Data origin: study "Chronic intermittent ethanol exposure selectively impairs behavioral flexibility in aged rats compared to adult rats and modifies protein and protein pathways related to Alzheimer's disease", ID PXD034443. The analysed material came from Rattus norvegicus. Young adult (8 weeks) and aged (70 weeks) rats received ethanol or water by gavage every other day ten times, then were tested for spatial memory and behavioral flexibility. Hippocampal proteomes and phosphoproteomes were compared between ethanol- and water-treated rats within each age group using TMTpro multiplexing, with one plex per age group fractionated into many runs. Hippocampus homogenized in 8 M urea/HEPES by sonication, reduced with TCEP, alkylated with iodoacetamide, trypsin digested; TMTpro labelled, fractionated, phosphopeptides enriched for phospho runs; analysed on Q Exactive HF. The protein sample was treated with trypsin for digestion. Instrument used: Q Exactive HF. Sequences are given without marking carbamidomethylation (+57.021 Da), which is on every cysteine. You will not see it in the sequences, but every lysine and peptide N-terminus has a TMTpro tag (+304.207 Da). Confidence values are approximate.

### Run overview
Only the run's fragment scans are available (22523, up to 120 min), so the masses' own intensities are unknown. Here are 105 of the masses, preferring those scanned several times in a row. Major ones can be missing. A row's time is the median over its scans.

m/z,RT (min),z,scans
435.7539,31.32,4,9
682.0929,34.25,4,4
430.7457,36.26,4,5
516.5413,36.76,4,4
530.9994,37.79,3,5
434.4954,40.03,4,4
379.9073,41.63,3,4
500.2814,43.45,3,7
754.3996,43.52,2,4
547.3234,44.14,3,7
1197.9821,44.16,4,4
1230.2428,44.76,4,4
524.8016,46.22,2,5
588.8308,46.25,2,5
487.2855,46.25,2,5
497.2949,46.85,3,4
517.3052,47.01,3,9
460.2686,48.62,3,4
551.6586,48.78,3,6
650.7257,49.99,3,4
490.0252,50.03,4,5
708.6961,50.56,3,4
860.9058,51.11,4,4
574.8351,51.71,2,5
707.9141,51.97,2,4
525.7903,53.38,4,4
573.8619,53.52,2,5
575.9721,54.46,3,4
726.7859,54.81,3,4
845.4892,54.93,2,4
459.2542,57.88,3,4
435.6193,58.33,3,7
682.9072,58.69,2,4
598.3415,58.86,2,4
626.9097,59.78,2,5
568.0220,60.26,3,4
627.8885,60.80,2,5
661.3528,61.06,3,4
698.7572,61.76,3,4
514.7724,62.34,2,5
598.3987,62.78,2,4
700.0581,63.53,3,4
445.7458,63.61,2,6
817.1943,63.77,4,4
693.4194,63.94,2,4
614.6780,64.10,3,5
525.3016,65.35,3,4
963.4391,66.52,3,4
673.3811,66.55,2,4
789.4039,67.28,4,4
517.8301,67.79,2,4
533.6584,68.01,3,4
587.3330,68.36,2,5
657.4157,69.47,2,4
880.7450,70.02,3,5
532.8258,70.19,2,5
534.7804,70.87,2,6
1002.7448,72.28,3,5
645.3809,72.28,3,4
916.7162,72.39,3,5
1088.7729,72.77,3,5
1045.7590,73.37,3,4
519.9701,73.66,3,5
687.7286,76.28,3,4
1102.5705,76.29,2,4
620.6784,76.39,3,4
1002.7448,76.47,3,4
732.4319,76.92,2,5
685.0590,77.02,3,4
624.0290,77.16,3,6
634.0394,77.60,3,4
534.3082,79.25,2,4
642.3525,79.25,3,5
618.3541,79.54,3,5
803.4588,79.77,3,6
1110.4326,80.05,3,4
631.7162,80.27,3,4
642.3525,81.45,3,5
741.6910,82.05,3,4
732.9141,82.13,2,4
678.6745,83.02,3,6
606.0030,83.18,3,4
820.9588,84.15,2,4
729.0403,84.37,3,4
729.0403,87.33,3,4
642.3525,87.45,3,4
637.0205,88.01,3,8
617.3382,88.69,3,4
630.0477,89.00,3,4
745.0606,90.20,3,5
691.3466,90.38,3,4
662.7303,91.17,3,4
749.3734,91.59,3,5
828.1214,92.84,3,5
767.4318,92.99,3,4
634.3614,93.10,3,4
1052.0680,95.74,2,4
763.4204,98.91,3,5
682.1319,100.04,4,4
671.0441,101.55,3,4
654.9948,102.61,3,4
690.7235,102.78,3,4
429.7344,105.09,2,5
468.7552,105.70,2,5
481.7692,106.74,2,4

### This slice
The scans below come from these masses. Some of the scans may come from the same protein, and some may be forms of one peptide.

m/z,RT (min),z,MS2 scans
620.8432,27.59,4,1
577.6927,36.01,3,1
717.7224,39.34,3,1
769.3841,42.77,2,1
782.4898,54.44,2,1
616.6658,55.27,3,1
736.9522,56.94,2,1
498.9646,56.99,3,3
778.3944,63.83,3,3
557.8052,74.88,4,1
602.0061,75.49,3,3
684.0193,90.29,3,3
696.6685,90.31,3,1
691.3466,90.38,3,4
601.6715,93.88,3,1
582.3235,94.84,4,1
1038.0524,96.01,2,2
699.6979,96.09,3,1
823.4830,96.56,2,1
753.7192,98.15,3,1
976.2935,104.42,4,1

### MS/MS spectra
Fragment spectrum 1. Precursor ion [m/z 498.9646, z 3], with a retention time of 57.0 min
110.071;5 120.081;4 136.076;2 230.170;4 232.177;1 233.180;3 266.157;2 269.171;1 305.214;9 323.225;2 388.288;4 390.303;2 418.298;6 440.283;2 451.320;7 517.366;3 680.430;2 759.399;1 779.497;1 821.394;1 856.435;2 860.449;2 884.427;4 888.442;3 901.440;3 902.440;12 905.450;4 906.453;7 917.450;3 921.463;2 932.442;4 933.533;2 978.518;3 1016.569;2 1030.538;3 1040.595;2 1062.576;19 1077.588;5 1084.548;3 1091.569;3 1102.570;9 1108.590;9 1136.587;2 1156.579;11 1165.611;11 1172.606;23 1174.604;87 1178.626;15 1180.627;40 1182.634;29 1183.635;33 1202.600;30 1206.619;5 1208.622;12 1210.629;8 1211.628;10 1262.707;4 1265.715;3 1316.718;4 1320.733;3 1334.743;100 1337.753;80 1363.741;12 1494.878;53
Call: IVYVNEK, carrying a sodium ion in place of a proton (+21.982 Da) at an undetermined site, low, 40%; or another sequence or form, low, 60%
Source protein: Carboxypeptidase E (Cpe, P15087), if the peptide is right
Matched peaks: {"y1 +K": 451.32, "y5": 978.52, "y6 +V": 1077.59, "b1 +I": 418.30, "b2 +V": 517.37, "b3 +Y": 680.43, "b4 +V": 779.50, "a1": 390.30, "precursor": 1494.88, "imm Y": 136.08, "cleaved tag": 305.21}

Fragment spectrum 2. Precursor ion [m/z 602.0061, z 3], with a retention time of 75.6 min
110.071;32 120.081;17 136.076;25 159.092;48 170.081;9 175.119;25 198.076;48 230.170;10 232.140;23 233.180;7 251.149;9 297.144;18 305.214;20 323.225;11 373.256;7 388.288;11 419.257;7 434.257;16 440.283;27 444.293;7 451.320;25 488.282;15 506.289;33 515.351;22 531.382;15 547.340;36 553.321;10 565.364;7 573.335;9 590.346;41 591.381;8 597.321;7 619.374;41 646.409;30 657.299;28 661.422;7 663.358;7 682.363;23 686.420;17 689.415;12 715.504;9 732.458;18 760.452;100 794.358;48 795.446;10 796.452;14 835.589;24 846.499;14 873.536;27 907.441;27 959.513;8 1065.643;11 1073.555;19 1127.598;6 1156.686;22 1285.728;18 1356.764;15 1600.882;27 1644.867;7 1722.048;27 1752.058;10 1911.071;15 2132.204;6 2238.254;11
Call: NSLINYLEQIHR, high, 99%
Source protein: Carboxypeptidase E (Cpe, P15087)
Matched peaks: {"y1 +R": 175.12, "y4 +QIH": 553.32, "y5 +E": 682.36, "y6 +L": 795.45, "b1 +N": 419.26, "b2 +S": 506.29, "b3 +L": 619.37, "b4 +I": 732.46, "b5 +N": 846.50, "b2-H2O": 488.28, "a3": 591.38, "imm H": 110.07, "imm Y": 136.08, "cleaved tag": 305.21}

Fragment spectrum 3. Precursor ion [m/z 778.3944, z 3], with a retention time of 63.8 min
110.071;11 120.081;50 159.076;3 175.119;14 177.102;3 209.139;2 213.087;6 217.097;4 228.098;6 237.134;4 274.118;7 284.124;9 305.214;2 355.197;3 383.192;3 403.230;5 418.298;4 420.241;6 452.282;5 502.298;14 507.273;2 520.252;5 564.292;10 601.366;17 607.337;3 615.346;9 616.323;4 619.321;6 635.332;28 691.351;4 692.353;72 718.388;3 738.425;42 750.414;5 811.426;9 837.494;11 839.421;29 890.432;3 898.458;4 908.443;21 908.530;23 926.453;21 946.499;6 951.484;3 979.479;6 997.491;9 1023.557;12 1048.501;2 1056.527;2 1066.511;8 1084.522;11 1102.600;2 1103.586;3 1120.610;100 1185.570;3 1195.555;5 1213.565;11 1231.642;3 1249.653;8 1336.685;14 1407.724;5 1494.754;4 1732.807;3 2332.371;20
Call: DSGAGFSASEPDAVHVVLDR, high, 99%
Source protein: Glutamine amidotransferase-like class 1 domain-containing protein 1 (Gatd1, M0R4Z8)
Matched peaks: {"y1 +R": 175.12, "y3 +LD": 403.23, "y4 +V": 502.30, "y5 +V": 601.37, "y6 +H": 738.43, "y7 +V": 837.49, "y8 +A": 908.53, "y9 +D": 1023.56, "y10 +P": 1120.61, "y11 +E": 1249.65, "y12 +S": 1336.69, "y13 +A": 1407.72, "y14 +S": 1494.75, "b1 +D": 420.24, "b2 +S": 507.27, "b3 +G": 564.29, "b4 +A": 635.33, "b5 +G": 692.35, "b6 +F": 839.42, "b7 +S": 926.45, "b8 +A": 997.49, "b9 +S": 1084.52, "b10 +E": 1213.57, "b15": 1732.81, "y10-H2O": 1102.60, "y10-NH3": 1103.59, "y11-H2O": 1231.64, "y11-H2O²⁺": 616.32, "b7-H2O": 908.44, "b8-H2O": 979.48, "b9-H2O": 1066.51, "b10-H2O": 1195.56, "a4": 607.34, "a6": 811.43, "a7": 898.46, "a9": 1056.53, "a10": 1185.57, "SA internal": 159.08, "VH-CO internal": 209.14, "PD internal": 213.09, "VH internal": 237.13, "PDA internal": 284.12, "PDAV internal": 383.19, "PDAVH internal": 520.25, "PDAVHV internal": 619.32, "imm H": 110.07, "imm F": 120.08, "cleaved tag": 305.21}

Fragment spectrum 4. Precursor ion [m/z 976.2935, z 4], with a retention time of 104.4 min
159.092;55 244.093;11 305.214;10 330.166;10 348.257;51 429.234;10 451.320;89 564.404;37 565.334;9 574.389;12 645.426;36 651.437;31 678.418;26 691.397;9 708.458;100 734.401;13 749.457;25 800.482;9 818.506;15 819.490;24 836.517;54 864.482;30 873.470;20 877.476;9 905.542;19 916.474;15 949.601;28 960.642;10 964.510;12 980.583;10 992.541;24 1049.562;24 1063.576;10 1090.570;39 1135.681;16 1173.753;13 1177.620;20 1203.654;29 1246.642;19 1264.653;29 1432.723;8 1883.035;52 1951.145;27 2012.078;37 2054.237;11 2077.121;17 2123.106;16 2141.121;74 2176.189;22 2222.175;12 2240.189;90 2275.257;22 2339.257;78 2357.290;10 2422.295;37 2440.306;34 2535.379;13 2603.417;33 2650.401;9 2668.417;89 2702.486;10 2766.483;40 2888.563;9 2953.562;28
Call: M[Oxidation]LLADQGQSWKEEVVTIDVWLQGSLK, high, 98%
Source protein: Glutathione S-transferase P (Gstp1, P04906)
Matched peaks: {"y1 +K": 451.32, "y2 +L": 564.40, "y3 +S": 651.44, "y4 +G": 708.46, "y5 +Q": 836.52, "y6 +L": 949.60, "y7 +W": 1135.68, "b2 +M[Oxidation]L": 565.33, "b3 +L": 678.42, "b4 +A": 749.46, "b5 +D": 864.48, "b6 +Q": 992.54, "b7 +G": 1049.56, "b8 +Q": 1177.62, "b9 +S": 1264.65, "b11 +WK": 1883.04, "b12 +E": 2012.08, "b13 +E": 2141.12, "b14 +V": 2240.19, "b15 +V": 2339.26, "b16 +T": 2440.31, "b18 +ID": 2668.42, "b20 +VW": 2953.56, "y5-H2O": 818.51, "y5-NH3": 819.49, "b5-CH4SO": 800.48, "b9-H2O": 1246.64, "b10-H2O": 1432.72, "b13-CH4SO": 2077.12, "b13-H2O": 2123.11, "b14-CH4SO": 2176.19, "b14-H2O": 2222.18, "b15-CH4SO": 2275.26, "b16-H2O": 2422.30, "b17-H2O": 2535.38, "b18-H2O": 2650.40, "DQ internal": 244.09, "TID internal": 330.17, "EVVT internal": 429.23, "KEE internal": 691.40, "WKEE internal": 877.48, "imm W": 159.09, "cleaved tag": 305.21}

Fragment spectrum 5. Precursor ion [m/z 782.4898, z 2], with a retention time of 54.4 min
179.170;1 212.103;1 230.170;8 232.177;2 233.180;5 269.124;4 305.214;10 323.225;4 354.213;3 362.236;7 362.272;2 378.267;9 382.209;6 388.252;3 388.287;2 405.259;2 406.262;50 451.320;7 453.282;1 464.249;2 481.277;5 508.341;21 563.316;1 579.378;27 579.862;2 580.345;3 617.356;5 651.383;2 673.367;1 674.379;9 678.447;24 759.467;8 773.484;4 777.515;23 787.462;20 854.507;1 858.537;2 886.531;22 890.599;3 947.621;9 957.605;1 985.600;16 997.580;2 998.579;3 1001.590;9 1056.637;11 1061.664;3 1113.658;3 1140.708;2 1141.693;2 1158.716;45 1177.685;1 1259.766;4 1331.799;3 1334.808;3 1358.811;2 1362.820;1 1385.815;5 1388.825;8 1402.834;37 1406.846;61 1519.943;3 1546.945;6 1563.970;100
Call: TPNGIVVAGK, high, 99%
Source protein: Phosphorylase b kinase regulatory subunit (Phkb, Q5RKH5)
Matched peaks: {"y1 +K": 451.32, "y2 +G": 508.34, "y3 +A": 579.38, "y4 +V": 678.45, "y5 +V": 777.52, "y6 +I": 890.60, "y7 +G": 947.62, "y8 +N": 1061.66, "y9 +P": 1158.72, "y9²⁺": 579.86, "b1 +T": 406.26, "b3 +PN": 617.36, "b4 +G": 674.38, "b5 +I": 787.46, "b6 +V": 886.53, "b7 +V": 985.60, "b8 +A": 1056.64, "b9 +G": 1113.66, "y9-NH3": 1141.69, "a1": 378.27, "a5": 759.47, "a6": 858.54, "a7": 957.61, "precursor-H2O²⁺": 773.48, "precursor": 1563.97, "PN internal": 212.10, "PNG internal": 269.12, "PNGI internal": 382.21, "PNGIV internal": 481.28, "PNGIVV internal": 580.35, "cleaved tag": 305.21}

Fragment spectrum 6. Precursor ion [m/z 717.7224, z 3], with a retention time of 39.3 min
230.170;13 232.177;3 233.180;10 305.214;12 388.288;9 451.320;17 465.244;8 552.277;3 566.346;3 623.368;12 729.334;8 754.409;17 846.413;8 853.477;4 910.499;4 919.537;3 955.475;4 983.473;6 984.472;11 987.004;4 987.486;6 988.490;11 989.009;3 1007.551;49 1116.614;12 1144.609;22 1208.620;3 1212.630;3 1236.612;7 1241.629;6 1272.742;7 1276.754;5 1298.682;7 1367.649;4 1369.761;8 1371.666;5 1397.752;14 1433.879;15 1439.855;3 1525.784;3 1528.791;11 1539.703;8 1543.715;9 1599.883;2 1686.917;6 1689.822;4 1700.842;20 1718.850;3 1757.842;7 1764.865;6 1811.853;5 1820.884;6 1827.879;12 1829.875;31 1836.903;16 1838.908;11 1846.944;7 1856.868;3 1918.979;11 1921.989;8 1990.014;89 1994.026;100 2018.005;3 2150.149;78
Call: CSCKPGVMGDK, high, 99%
Source protein: Laminin subunit gamma-1 (Lamc1, F1MAA7)
Matched peaks: {"y1 +K": 451.32, "y2 +D": 566.35, "y3 +G": 623.37, "y4 +M": 754.41, "y5 +V": 853.48, "y6 +G": 910.50, "y7 +P": 1007.55, "y8 +K": 1439.86, "y9 +C": 1599.88, "y10 +S": 1686.92, "b1 +C": 465.24, "b2 +S": 552.28, "b4 +CK": 1144.61, "b6 +PG": 1298.68, "b7 +V": 1397.75, "b8 +M": 1528.79, "b10 +GD": 1700.84, "a4": 1116.61, "a7": 1369.76, "cleaved tag": 305.21}

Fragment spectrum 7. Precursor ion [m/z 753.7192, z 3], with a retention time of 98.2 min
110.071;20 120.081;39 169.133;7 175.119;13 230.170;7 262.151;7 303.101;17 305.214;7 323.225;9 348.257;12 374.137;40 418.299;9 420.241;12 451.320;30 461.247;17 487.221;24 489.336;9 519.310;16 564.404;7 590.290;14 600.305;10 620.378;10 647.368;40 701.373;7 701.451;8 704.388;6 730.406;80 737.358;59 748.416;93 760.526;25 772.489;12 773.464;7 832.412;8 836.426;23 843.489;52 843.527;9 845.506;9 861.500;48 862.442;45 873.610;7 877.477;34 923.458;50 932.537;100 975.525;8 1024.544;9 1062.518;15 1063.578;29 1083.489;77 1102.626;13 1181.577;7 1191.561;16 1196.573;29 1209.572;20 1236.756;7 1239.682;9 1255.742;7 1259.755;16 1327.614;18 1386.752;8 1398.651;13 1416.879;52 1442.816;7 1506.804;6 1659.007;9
Call: DVQTLAMLCSVFEAQSR, high, 99%
Source protein: WD repeat domain 59 (Wdr59, A0A8I6G9F8)
Matched peaks: {"y1 +R": 175.12, "y2 +S": 262.15, "y4 +AQ": 461.25, "y5 +E": 590.29, "y6 +F": 737.36, "y7 +V": 836.43, "y8 +S": 923.46, "y9 +C": 1083.49, "y10 +L": 1196.57, "y11 +M": 1327.61, "y12 +A": 1398.65, "b1 +D": 420.24, "b2 +V": 519.31, "b3 +Q": 647.37, "b4 +T": 748.42, "b5 +L": 861.50, "b6 +A": 932.54, "b7 +M": 1063.58, "b4-H2O": 730.41, "b5-H2O": 843.49, "imm F": 120.08, "cleaved tag": 305.21}

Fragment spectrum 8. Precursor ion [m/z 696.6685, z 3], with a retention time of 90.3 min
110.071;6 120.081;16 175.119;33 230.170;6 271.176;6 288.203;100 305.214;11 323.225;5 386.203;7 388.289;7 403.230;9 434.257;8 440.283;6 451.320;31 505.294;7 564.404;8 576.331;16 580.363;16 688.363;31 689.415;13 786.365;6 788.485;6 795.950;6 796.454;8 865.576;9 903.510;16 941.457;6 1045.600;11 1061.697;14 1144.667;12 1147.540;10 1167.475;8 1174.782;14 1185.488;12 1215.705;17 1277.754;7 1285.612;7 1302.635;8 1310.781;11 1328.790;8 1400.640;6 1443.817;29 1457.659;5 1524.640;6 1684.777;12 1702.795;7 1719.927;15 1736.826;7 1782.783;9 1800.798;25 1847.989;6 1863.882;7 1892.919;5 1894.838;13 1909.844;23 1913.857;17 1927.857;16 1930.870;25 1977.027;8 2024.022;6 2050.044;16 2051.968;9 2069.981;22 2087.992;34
Call: EAALVDMVNDGVEDLR + a calcium ion in place of two protons (+37.947 Da) (site open), fairly high, 90%
Source protein: Glutathione S-transferase P (Gstp1, P04906)
Matched peaks: {"y1 +R": 175.12, "y2 +L": 288.20, "y3 +D": 403.23, "y6 +GVE": 688.36, "y10": 1147.54, "b1 +E": 434.26, "b2 +A": 505.29, "b3 +A": 576.33, "b4 +L": 689.42, "b5 +V": 788.49, "b6 +D[Cation:Ca]": 941.46, "b9 +MVN": 1285.61, "b10 +D": 1400.64, "b11 +G": 1457.66, "b14 +VED": 1800.80, "y2-NH3": 271.18, "y3-NH3": 386.20, "y7-NH3": 786.37, "b14-H2O": 1782.78, "precursor": 2087.99, "cleaved tag": 305.21}

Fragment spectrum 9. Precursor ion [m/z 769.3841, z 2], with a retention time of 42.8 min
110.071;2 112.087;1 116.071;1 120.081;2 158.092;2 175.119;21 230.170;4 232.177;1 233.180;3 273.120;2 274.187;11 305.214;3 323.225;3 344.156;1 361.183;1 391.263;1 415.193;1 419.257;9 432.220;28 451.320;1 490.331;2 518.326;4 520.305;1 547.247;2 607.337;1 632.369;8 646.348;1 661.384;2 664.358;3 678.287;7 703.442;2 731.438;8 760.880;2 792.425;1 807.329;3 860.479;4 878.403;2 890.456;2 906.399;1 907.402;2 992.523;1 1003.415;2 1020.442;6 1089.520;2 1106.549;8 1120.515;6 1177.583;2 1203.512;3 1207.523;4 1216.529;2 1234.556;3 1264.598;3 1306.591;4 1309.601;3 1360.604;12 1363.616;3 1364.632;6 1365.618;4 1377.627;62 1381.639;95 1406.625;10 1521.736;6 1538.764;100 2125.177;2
Call: NVNVEMDAADR, high, 99%
Source protein: WD repeat domain 59 (Wdr59, A0A8I6G9F8)
Matched peaks: {"y1 +R": 175.12, "y3 +AD": 361.18, "y4 +A": 432.22, "y5 +D": 547.25, "y6 +M": 678.29, "y7 +E": 807.33, "y8 +V": 906.40, "y9 +N": 1020.44, "b1 +N": 419.26, "b2 +V": 518.33, "b3 +N": 632.37, "b4 +V": 731.44, "b5 +E": 860.48, "b7 +MD": 1106.55, "b8 +A": 1177.58, "y1-NH3": 158.09, "y2-NH3": 273.12, "y3-NH3": 344.16, "y4-NH3": 415.19, "y9-NH3": 1003.42, "b7-NH3": 1089.52, "a1": 391.26, "a2": 490.33, "a4": 703.44, "imm R-NH3": 112.09, "cleaved tag": 305.21}

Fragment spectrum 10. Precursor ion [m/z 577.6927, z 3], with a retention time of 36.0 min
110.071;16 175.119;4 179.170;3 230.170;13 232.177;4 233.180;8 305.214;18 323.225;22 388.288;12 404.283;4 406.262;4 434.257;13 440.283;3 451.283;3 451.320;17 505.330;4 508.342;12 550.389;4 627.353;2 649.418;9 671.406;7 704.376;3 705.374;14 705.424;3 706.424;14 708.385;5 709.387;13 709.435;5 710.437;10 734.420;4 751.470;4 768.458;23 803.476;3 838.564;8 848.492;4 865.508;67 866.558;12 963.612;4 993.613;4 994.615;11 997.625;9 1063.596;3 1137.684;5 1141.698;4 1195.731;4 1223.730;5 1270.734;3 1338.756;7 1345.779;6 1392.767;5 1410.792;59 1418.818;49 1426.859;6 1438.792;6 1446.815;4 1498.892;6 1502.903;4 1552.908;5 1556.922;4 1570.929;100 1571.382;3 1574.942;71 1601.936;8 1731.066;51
Call: EKPPYGK, high, 99%
Source protein: Solute carrier family 24 member 4 (Slc24a4, A0A0G2K3S9)
Matched peaks: {"y1 +K": 451.32, "y2 +G": 508.34, "y3 +Y": 671.41, "y4 +P": 768.46, "y5 +P": 865.51, "b1 +E": 434.26, "b2 +K": 866.56, "b3 +P": 963.61, "b5 +PY": 1223.73, "y5-NH3": 848.49, "a1": 406.26, "a2": 838.56, "a5": 1195.73, "precursor": 1731.07, "cleaved tag": 305.21}

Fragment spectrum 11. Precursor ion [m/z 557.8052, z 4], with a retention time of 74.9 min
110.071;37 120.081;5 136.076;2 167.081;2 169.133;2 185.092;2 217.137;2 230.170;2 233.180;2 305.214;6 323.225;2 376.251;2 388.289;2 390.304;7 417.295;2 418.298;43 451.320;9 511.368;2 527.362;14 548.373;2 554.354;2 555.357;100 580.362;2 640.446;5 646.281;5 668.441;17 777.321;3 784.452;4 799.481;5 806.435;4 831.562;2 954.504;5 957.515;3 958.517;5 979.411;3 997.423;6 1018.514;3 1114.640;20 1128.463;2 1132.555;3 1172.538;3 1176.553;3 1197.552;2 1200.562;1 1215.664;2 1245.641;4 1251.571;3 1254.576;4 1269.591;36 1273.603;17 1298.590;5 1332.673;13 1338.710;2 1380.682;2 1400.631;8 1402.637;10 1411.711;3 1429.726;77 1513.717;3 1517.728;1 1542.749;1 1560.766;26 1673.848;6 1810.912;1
Call: IHIMPSLNPDGFEK + a sodium ion in place of a proton (+21.982 Da) (site open), fairly high, 90%
Source protein: Carboxypeptidase E (Cpe, P15087)
Matched peaks: {"y1 +K": 451.32, "y2 +E": 580.36, "y4 +GF": 784.45, "y6 +PD[Cation:Na]": 1018.51, "y7 +N": 1132.56, "y8 +L": 1245.64, "y9 +S": 1332.67, "y10 +P": 1429.73, "y11 +M": 1560.77, "y12 +I": 1673.85, "y13 +H": 1810.91, "b1 +I": 418.30, "b2 +H": 555.36, "b3 +I": 668.44, "b4 +M": 799.48, "y10-H2O": 1411.71, "y11-H2O": 1542.75, "a1": 390.30, "a2": 527.36, "a3": 640.45, "PS-H2O internal": 167.08, "PS internal": 185.09, "PSLNPD[Cation:Na] internal": 646.28, "imm H": 110.07, "imm F": 120.08, "cleaved tag": 305.21}

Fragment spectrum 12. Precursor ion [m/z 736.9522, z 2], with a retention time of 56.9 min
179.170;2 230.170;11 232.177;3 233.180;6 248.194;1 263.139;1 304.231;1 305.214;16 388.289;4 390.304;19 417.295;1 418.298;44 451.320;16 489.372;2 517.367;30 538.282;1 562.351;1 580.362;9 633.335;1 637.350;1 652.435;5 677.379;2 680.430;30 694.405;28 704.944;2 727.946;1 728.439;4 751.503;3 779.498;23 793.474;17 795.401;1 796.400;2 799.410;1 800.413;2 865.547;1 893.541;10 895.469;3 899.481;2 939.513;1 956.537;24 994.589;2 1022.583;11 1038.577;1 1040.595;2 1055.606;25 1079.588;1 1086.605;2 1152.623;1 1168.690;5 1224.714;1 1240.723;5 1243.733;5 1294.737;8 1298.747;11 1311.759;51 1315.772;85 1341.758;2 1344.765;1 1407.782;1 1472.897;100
Call: IVYVNEK, high, 99%
Source protein: Carboxypeptidase E (Cpe, P15087)
Matched peaks: {"y1 +K": 451.32, "y2 +E": 580.36, "y3 +N": 694.41, "y4 +V": 793.47, "y5 +Y": 956.54, "y6 +V": 1055.61, "b1 +I": 418.30, "b2 +V": 517.37, "b3 +Y": 680.43, "b4 +V": 779.50, "b5 +N": 893.54, "b6 +E": 1022.58, "y2-H2O": 562.35, "y3-NH3": 677.38, "y5-NH3": 939.51, "y6-NH3": 1038.58, "a1": 390.30, "a2": 489.37, "a3": 652.44, "a4": 751.50, "a5": 865.55, "a6": 994.59, "precursor-H2O²⁺": 727.95, "precursor-NH3²⁺": 728.44, "precursor": 1472.90, "VY internal": 263.14, "cleaved tag": 305.21}

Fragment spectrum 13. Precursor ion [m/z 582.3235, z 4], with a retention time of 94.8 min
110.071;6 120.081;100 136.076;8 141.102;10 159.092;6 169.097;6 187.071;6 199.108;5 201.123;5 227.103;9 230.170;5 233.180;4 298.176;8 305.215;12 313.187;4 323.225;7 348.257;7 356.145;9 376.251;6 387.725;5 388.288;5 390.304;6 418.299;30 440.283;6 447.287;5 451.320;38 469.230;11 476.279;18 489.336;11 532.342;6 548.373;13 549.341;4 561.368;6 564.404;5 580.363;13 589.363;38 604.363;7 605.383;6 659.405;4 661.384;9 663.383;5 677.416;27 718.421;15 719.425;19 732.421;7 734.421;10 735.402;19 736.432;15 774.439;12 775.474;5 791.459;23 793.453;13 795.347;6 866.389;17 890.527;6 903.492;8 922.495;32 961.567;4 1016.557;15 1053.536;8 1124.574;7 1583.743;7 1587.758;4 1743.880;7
Call: GNLFGEMAQLAVGGPEK, high, 99%
Source protein: RCR-type E3 ubiquitin transferase (Mycbp2, A0A8I6A2N3)
Matched peaks: {"y1 +K": 451.32, "y2 +E": 580.36, "y3 +P": 677.42, "y5 +GG": 791.46, "y6 +V": 890.53, "y7 +A": 961.57, "b2 +GN": 476.28, "b3 +L": 589.36, "b4 +F": 736.43, "b5 +G": 793.45, "b6 +E": 922.50, "b7 +M": 1053.54, "b8 +A": 1124.57, "y3-H2O": 659.41, "y5-NH3": 774.44, "b4-H2O": 718.42, "a3": 561.37, "GE internal": 187.07, "PE-CO internal": 199.11, "PE internal": 227.10, "AQL internal": 313.19, "imm F": 120.08, "cleaved tag": 305.22}

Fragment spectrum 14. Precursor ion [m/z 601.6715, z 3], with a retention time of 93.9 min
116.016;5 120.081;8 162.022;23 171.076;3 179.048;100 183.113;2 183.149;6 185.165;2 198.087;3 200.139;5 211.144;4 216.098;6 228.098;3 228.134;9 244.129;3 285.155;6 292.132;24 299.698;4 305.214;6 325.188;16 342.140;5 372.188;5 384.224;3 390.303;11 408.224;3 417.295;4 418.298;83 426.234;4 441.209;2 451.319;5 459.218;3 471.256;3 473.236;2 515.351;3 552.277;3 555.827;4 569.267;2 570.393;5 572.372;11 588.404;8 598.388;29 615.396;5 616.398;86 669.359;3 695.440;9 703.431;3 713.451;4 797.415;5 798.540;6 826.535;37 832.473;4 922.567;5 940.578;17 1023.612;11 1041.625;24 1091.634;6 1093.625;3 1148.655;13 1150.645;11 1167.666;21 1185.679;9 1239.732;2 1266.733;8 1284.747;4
Call: IPTPLNTSGVQVIC, high, 99%
Source protein: AP-2 complex subunit mu (Ap2m1, P84092)
Matched peaks: {"y1 +C": 179.05, "y2 +I": 292.13, "b1 +I": 418.30, "b2 +P": 515.35, "b3 +T": 616.40, "b4 +P": 713.45, "b5 +L": 826.54, "b6 +N": 940.58, "b7 +T": 1041.63, "b9 +SG": 1185.68, "b10 +V": 1284.75, "b3-H2O": 598.39, "b4-H2O": 695.44, "b6-H2O": 922.57, "b7-H2O": 1023.61, "b9-H2O": 1167.67, "b10-H2O": 1266.73, "a1": 390.30, "a3": 588.40, "a5": 798.54, "PL-CO internal": 183.15, "NT-H2O internal": 198.09, "LN-CO internal": 200.14, "PL internal": 211.14, "NT internal": 216.10, "LN internal": 228.13, "SGV internal": 244.13, "GVQ internal": 285.16, "PLN internal": 325.19, "SGVQ internal": 372.19, "GVQV internal": 384.22, "TPLN internal": 426.23, "cleaved tag": 305.21}

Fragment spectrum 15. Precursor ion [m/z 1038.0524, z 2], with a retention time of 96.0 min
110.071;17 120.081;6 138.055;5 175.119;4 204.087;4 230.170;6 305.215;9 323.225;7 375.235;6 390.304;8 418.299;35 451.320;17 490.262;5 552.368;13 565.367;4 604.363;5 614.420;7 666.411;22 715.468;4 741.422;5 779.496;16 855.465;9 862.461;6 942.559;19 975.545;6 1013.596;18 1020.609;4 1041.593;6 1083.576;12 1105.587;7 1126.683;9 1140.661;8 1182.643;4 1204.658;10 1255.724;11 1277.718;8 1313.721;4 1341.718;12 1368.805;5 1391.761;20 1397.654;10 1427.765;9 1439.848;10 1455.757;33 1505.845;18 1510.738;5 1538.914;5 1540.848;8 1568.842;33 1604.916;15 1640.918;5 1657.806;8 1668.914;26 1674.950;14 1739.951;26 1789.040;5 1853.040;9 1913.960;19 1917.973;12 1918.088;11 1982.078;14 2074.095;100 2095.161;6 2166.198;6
Call: LFIGGLSFETTDDSLR, fairly high, 90%
Source protein: Heterogeneous nuclear ribonucleoprotein A3 (Hnrnpa3, Q6URK4)
Matched peaks: {"y1 +R": 175.12, "y3 +SL": 375.24, "y4 +D": 490.26, "y13": 1397.65, "y14 +I": 1510.74, "y15 +F": 1657.81, "b1 +L": 418.30, "b2 +F": 565.37, "a1": 390.30, "imm F": 120.08, "cleaved tag": 305.22}

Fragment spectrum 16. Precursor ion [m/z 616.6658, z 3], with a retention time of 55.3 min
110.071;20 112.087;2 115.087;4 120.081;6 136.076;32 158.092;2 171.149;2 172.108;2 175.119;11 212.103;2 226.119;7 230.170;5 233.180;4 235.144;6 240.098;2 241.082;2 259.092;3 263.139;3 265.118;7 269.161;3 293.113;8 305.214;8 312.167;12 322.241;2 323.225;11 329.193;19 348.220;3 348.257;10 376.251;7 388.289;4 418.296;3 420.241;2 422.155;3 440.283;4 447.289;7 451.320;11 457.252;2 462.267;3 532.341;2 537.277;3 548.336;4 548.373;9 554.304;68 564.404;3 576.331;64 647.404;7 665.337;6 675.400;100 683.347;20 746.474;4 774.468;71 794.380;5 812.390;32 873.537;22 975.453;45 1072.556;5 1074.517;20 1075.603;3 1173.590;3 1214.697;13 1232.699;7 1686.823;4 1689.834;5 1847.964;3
Call: AAEVVVYEEPQPGR, high, 99%
Source protein: Taperin (Tprn, Q5XHX2)
Matched peaks: {"y1 +R": 175.12, "y3 +PG": 329.19, "y4 +Q": 457.25, "y5 +P": 554.30, "y6 +E": 683.35, "y7 +E": 812.39, "y8 +Y": 975.45, "y9 +V": 1074.52, "y10 +V": 1173.59, "b1 +A": 376.25, "b2 +A": 447.29, "b3 +E": 576.33, "b4 +V": 675.40, "b5 +V": 774.47, "b6 +V": 873.54, "y1-NH3": 158.09, "y3-NH3": 312.17, "y5-NH3": 537.28, "y6-H2O": 665.34, "y7-H2O": 794.38, "a1": 348.26, "a3": 548.34, "a4": 647.40, "a5": 746.47, "PQ internal": 226.12, "VY-CO internal": 235.14, "EE-H2O internal": 241.08, "EE internal": 259.09, "VY internal": 263.14, "YE-CO internal": 265.12, "YE internal": 293.11, "YEE internal": 422.16, "imm R-NH3": 112.09, "imm Y": 136.08, "cleaved tag": 305.21}

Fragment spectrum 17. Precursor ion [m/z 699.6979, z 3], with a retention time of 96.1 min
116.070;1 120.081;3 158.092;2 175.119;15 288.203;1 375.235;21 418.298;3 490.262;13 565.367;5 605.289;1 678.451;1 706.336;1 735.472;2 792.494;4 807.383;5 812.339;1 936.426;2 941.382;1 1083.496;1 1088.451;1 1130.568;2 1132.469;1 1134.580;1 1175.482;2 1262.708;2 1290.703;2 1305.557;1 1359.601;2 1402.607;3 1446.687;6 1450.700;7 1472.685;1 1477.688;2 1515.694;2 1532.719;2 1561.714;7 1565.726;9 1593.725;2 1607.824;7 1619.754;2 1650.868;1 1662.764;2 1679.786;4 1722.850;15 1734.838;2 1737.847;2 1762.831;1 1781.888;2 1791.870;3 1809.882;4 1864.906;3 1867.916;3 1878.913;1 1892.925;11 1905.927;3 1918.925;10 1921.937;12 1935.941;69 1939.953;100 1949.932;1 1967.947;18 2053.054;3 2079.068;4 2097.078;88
Call: no reliable match

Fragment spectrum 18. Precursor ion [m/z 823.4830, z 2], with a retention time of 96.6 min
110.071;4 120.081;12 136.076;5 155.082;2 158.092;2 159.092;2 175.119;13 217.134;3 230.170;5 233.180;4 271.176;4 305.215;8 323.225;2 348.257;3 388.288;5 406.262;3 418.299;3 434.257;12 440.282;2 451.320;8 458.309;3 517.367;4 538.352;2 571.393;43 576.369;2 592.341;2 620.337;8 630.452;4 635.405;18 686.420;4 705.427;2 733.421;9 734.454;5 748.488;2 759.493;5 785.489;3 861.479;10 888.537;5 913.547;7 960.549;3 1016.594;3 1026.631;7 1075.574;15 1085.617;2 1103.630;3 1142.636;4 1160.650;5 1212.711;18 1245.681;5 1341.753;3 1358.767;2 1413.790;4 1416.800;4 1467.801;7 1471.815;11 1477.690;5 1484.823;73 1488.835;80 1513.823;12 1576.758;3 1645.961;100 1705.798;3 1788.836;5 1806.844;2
Call: EWIQVDLGLLR, high, 99%
Source protein: Neuropilin-1 (Nrp1, Q9QWJ9)
Matched peaks: {"y1 +R": 175.12, "y4 +GLL": 458.31, "y5 +L": 571.39, "y6 +D": 686.42, "y7 +V": 785.49, "y8 +Q": 913.55, "y9 +I": 1026.63, "y10 +W": 1212.71, "b1 +E": 434.26, "b2 +W": 620.34, "b3 +I": 733.42, "b4 +Q": 861.48, "b5 +V": 960.55, "b6 +D": 1075.57, "b8 +LG": 1245.68, "b9 +L": 1358.77, "y1-NH3": 158.09, "y2-NH3": 271.18, "a1": 406.26, "a2": 592.34, "a3": 705.43, "precursor": 1645.96, "imm W": 159.09, "cleaved tag": 305.22}

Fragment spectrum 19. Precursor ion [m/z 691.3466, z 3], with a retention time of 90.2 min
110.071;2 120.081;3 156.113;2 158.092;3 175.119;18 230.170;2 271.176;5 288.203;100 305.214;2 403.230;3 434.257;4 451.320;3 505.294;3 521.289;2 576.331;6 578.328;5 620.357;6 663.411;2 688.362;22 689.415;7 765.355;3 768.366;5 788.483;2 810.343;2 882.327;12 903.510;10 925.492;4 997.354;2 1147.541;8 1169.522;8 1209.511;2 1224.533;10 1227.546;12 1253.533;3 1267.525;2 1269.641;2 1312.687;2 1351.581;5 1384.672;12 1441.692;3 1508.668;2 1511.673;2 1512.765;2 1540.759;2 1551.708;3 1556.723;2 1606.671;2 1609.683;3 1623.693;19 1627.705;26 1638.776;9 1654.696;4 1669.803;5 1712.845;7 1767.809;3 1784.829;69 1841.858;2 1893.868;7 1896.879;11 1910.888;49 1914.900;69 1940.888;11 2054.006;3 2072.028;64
Against scan 8, the neutral mass is about 15.97 Da lighter. Shared peaks include that scan's b3, b4, b5, y1, y2, y3, y6 and y10. Moved by the same mass: scan 8's b6 to 925.49, b9 to 1269.64, b10 to 1384.67, b11 to 1441.69, b14 to 1784.83.
Call: EAALVDMVNDGVEDLR with a sodium ion in place of a proton (+21.982 Da); the site is not settled, fairly high, 90%
Source protein: Glutathione S-transferase P (Gstp1, P04906)
Matched peaks: {"y1 +R": 175.12, "y2 +L": 288.20, "y3 +D": 403.23, "y6 +GVE": 688.36, "y10": 1147.54, "y15": 1638.78, "b1 +E": 434.26, "b2 +A": 505.29, "b3 +A": 576.33, "b4 +L": 689.42, "b5 +V": 788.48, "b6 +D[Cation:Na]": 925.49, "b9 +MVN": 1269.64, "b10 +D": 1384.67, "b11 +G": 1441.69, "b12 +V": 1540.76, "b13 +E": 1669.80, "b14 +D": 1784.83, "y1-NH3": 158.09, "y2-NH3": 271.18, "y11-NH3": 1267.53, "b14-NH3": 1767.81, "a12": 1512.77, "precursor": 2072.03, "cleaved tag": 305.21}

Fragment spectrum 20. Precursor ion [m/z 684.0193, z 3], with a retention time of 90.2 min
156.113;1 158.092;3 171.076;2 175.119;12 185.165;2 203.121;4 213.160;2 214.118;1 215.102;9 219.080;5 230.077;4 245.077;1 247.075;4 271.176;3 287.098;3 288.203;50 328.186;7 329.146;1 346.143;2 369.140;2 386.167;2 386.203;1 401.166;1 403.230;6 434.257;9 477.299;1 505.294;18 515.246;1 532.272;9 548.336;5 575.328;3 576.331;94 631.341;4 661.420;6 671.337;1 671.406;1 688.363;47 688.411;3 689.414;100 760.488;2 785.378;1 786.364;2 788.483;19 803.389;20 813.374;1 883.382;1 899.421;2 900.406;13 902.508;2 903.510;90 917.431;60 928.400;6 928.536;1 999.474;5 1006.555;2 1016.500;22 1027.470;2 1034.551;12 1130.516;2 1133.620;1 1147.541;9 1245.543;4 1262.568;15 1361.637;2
Compared with scan 19, this peptide measures about 21.98 Da lighter. The peaks in common include that scan's b3, b4, b5, y1, y2, y3, y6 and y10. Shifted by that mass: that scan's b6 to 903.51.
Call: EAALVDMVNDGVEDLR, high, 99%
Source protein: Glutathione S-transferase P (Gstp1, P04906)
Matched peaks: {"y1 +R": 175.12, "y2 +L": 288.20, "y3 +D": 403.23, "y4 +E": 532.27, "y5 +V": 631.34, "y6 +G": 688.36, "y7 +D": 803.39, "y8 +N": 917.43, "y9 +V": 1016.50, "y10 +M": 1147.54, "y11 +D": 1262.57, "y12 +V": 1361.64, "b1 +E": 434.26, "b2 +A": 505.29, "b3 +A": 576.33, "b4 +L": 689.41, "b5 +V": 788.48, "b6 +D": 903.51, "b7 +M": 1034.55, "b8 +V": 1133.62, "y1-NH3": 158.09, "y2-NH3": 271.18, "y3-NH3": 386.20, "y4-NH3": 515.25, "y6-NH3": 671.34, "y7-H2O": 785.38, "y7-NH3": 786.36, "y8-H2O": 899.42, "y8-NH3": 900.41, "y9-NH3": 999.47, "y10-NH3": 1130.52, "y11-NH3": 1245.54, "b4-H2O": 671.41, "a2": 477.30, "a3": 548.34, "a4": 661.42, "a5": 760.49, "a7": 1006.56, "LV-CO internal": 185.17, "LV internal": 213.16, "VN internal": 214.12, "VD internal": 215.10, "DM-CO internal": 219.08, "ND internal": 230.08, "ED internal": 245.08, "DM internal": 247.08, "NDG internal": 287.10, "LVD internal": 328.19, "VND internal": 329.15, "VDM internal": 346.14, "VNDG internal": 386.17, "DGVE internal": 401.17}

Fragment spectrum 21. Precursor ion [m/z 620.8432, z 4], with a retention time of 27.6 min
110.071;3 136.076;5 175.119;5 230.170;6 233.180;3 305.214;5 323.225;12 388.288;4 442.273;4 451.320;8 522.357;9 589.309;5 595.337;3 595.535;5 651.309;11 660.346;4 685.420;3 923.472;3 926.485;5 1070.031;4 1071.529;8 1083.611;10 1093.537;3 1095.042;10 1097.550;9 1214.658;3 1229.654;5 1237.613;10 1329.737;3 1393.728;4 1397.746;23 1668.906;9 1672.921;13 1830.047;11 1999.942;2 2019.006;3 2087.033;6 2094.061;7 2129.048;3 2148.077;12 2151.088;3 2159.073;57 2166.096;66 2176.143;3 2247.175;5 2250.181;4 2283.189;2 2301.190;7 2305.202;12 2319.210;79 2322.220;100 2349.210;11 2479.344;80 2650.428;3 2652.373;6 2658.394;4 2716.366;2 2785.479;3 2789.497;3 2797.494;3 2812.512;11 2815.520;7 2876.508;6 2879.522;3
Call: CADKPAGSYSGGNKR, fairly high, 90%
Source protein: ATP binding cassette subfamily A member 2 (Abca2, A0A8I6A5D9)
Matched peaks: {"y1 +R": 175.12, "y9": 1229.65, "y11 +PA": 1397.75, "y12 +K": 1830.05, "b3 +CAD": 651.31, "b4 +K": 1083.61, "imm Y": 136.08, "cleaved tag": 305.21}

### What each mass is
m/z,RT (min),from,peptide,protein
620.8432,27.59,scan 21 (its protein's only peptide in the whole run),CADKPAGSYSGGNKR,Abca2 (rests on one peptide)
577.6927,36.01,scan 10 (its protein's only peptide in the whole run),EKPPYGK,Slc24a4 (rests on one peptide)
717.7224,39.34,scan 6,CSCKPGVMGDK,Lamc1
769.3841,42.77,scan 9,NVNVEMDAADR,Wdr59
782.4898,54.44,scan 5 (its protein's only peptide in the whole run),TPNGIVVAGK,Phkb (rests on one peptide)
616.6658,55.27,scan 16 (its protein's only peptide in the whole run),AAEVVVYEEPQPGR,Tprn (rests on one peptide)
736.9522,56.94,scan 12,IVYVNEK,Cpe
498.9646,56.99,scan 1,IVYVNEK with a sodium ion in place of a proton (+21.982 Da) (unlocalised) (only a guess),"Cpe, if the peptide is right"
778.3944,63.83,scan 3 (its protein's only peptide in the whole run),DSGAGFSASEPDAVHVVLDR,Gatd1 (rests on one peptide)
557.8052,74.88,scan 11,"IHIMPSLNPDGFEK, carrying a sodium ion in place of a proton (+21.982 Da) at an undetermined site",Cpe
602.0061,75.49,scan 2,NSLINYLEQIHR,Cpe
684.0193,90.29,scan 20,EAALVDMVNDGVEDLR,Gstp1
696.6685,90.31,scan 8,EAALVDMVNDGVEDLR with a calcium ion in place of two protons (+37.947 Da); the site is not settled,Gstp1
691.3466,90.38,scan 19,"EAALVDMVNDGVEDLR and a sodium ion in place of a proton (+21.982 Da), position not fixed by the fragments",Gstp1
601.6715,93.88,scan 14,IPTPLNTSGVQVIC,Ap2m1
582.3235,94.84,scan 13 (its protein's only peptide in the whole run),GNLFGEMAQLAVGGPEK,Mycbp2 (rests on one peptide)
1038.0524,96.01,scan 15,LFIGGLSFETTDDSLR,Hnrnpa3
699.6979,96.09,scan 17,unassigned,-
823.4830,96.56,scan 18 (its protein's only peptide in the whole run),EWIQVDLGLLR,Nrp1 (rests on one peptide)
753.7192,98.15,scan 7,DVQTLAMLCSVFEAQSR,Wdr59
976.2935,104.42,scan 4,M[Oxidation]LLADQGQSWKEEVVTIDVWLQGSLK,Gstp1

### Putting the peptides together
- Scans 2, 11 and 12: 3 peptides of Carboxypeptidase E (Cpe, P15087). These scans cover residues 151-164, 197-203 and 363-374 of its 476 residues. Scan 1 may belong here too.
- Scans 4, 8, 19 and 20: 2 peptides of Glutathione S-transferase P (Gstp1, P04906). These scans cover residues 20-45 and 86-101 of its 210 residues.
- Scans 7 and 9: 2 peptides of WD repeat domain 59 (Wdr59, A0A8I6G9F8). These scans cover residues 411-421 and 767-783 of its 1003 residues.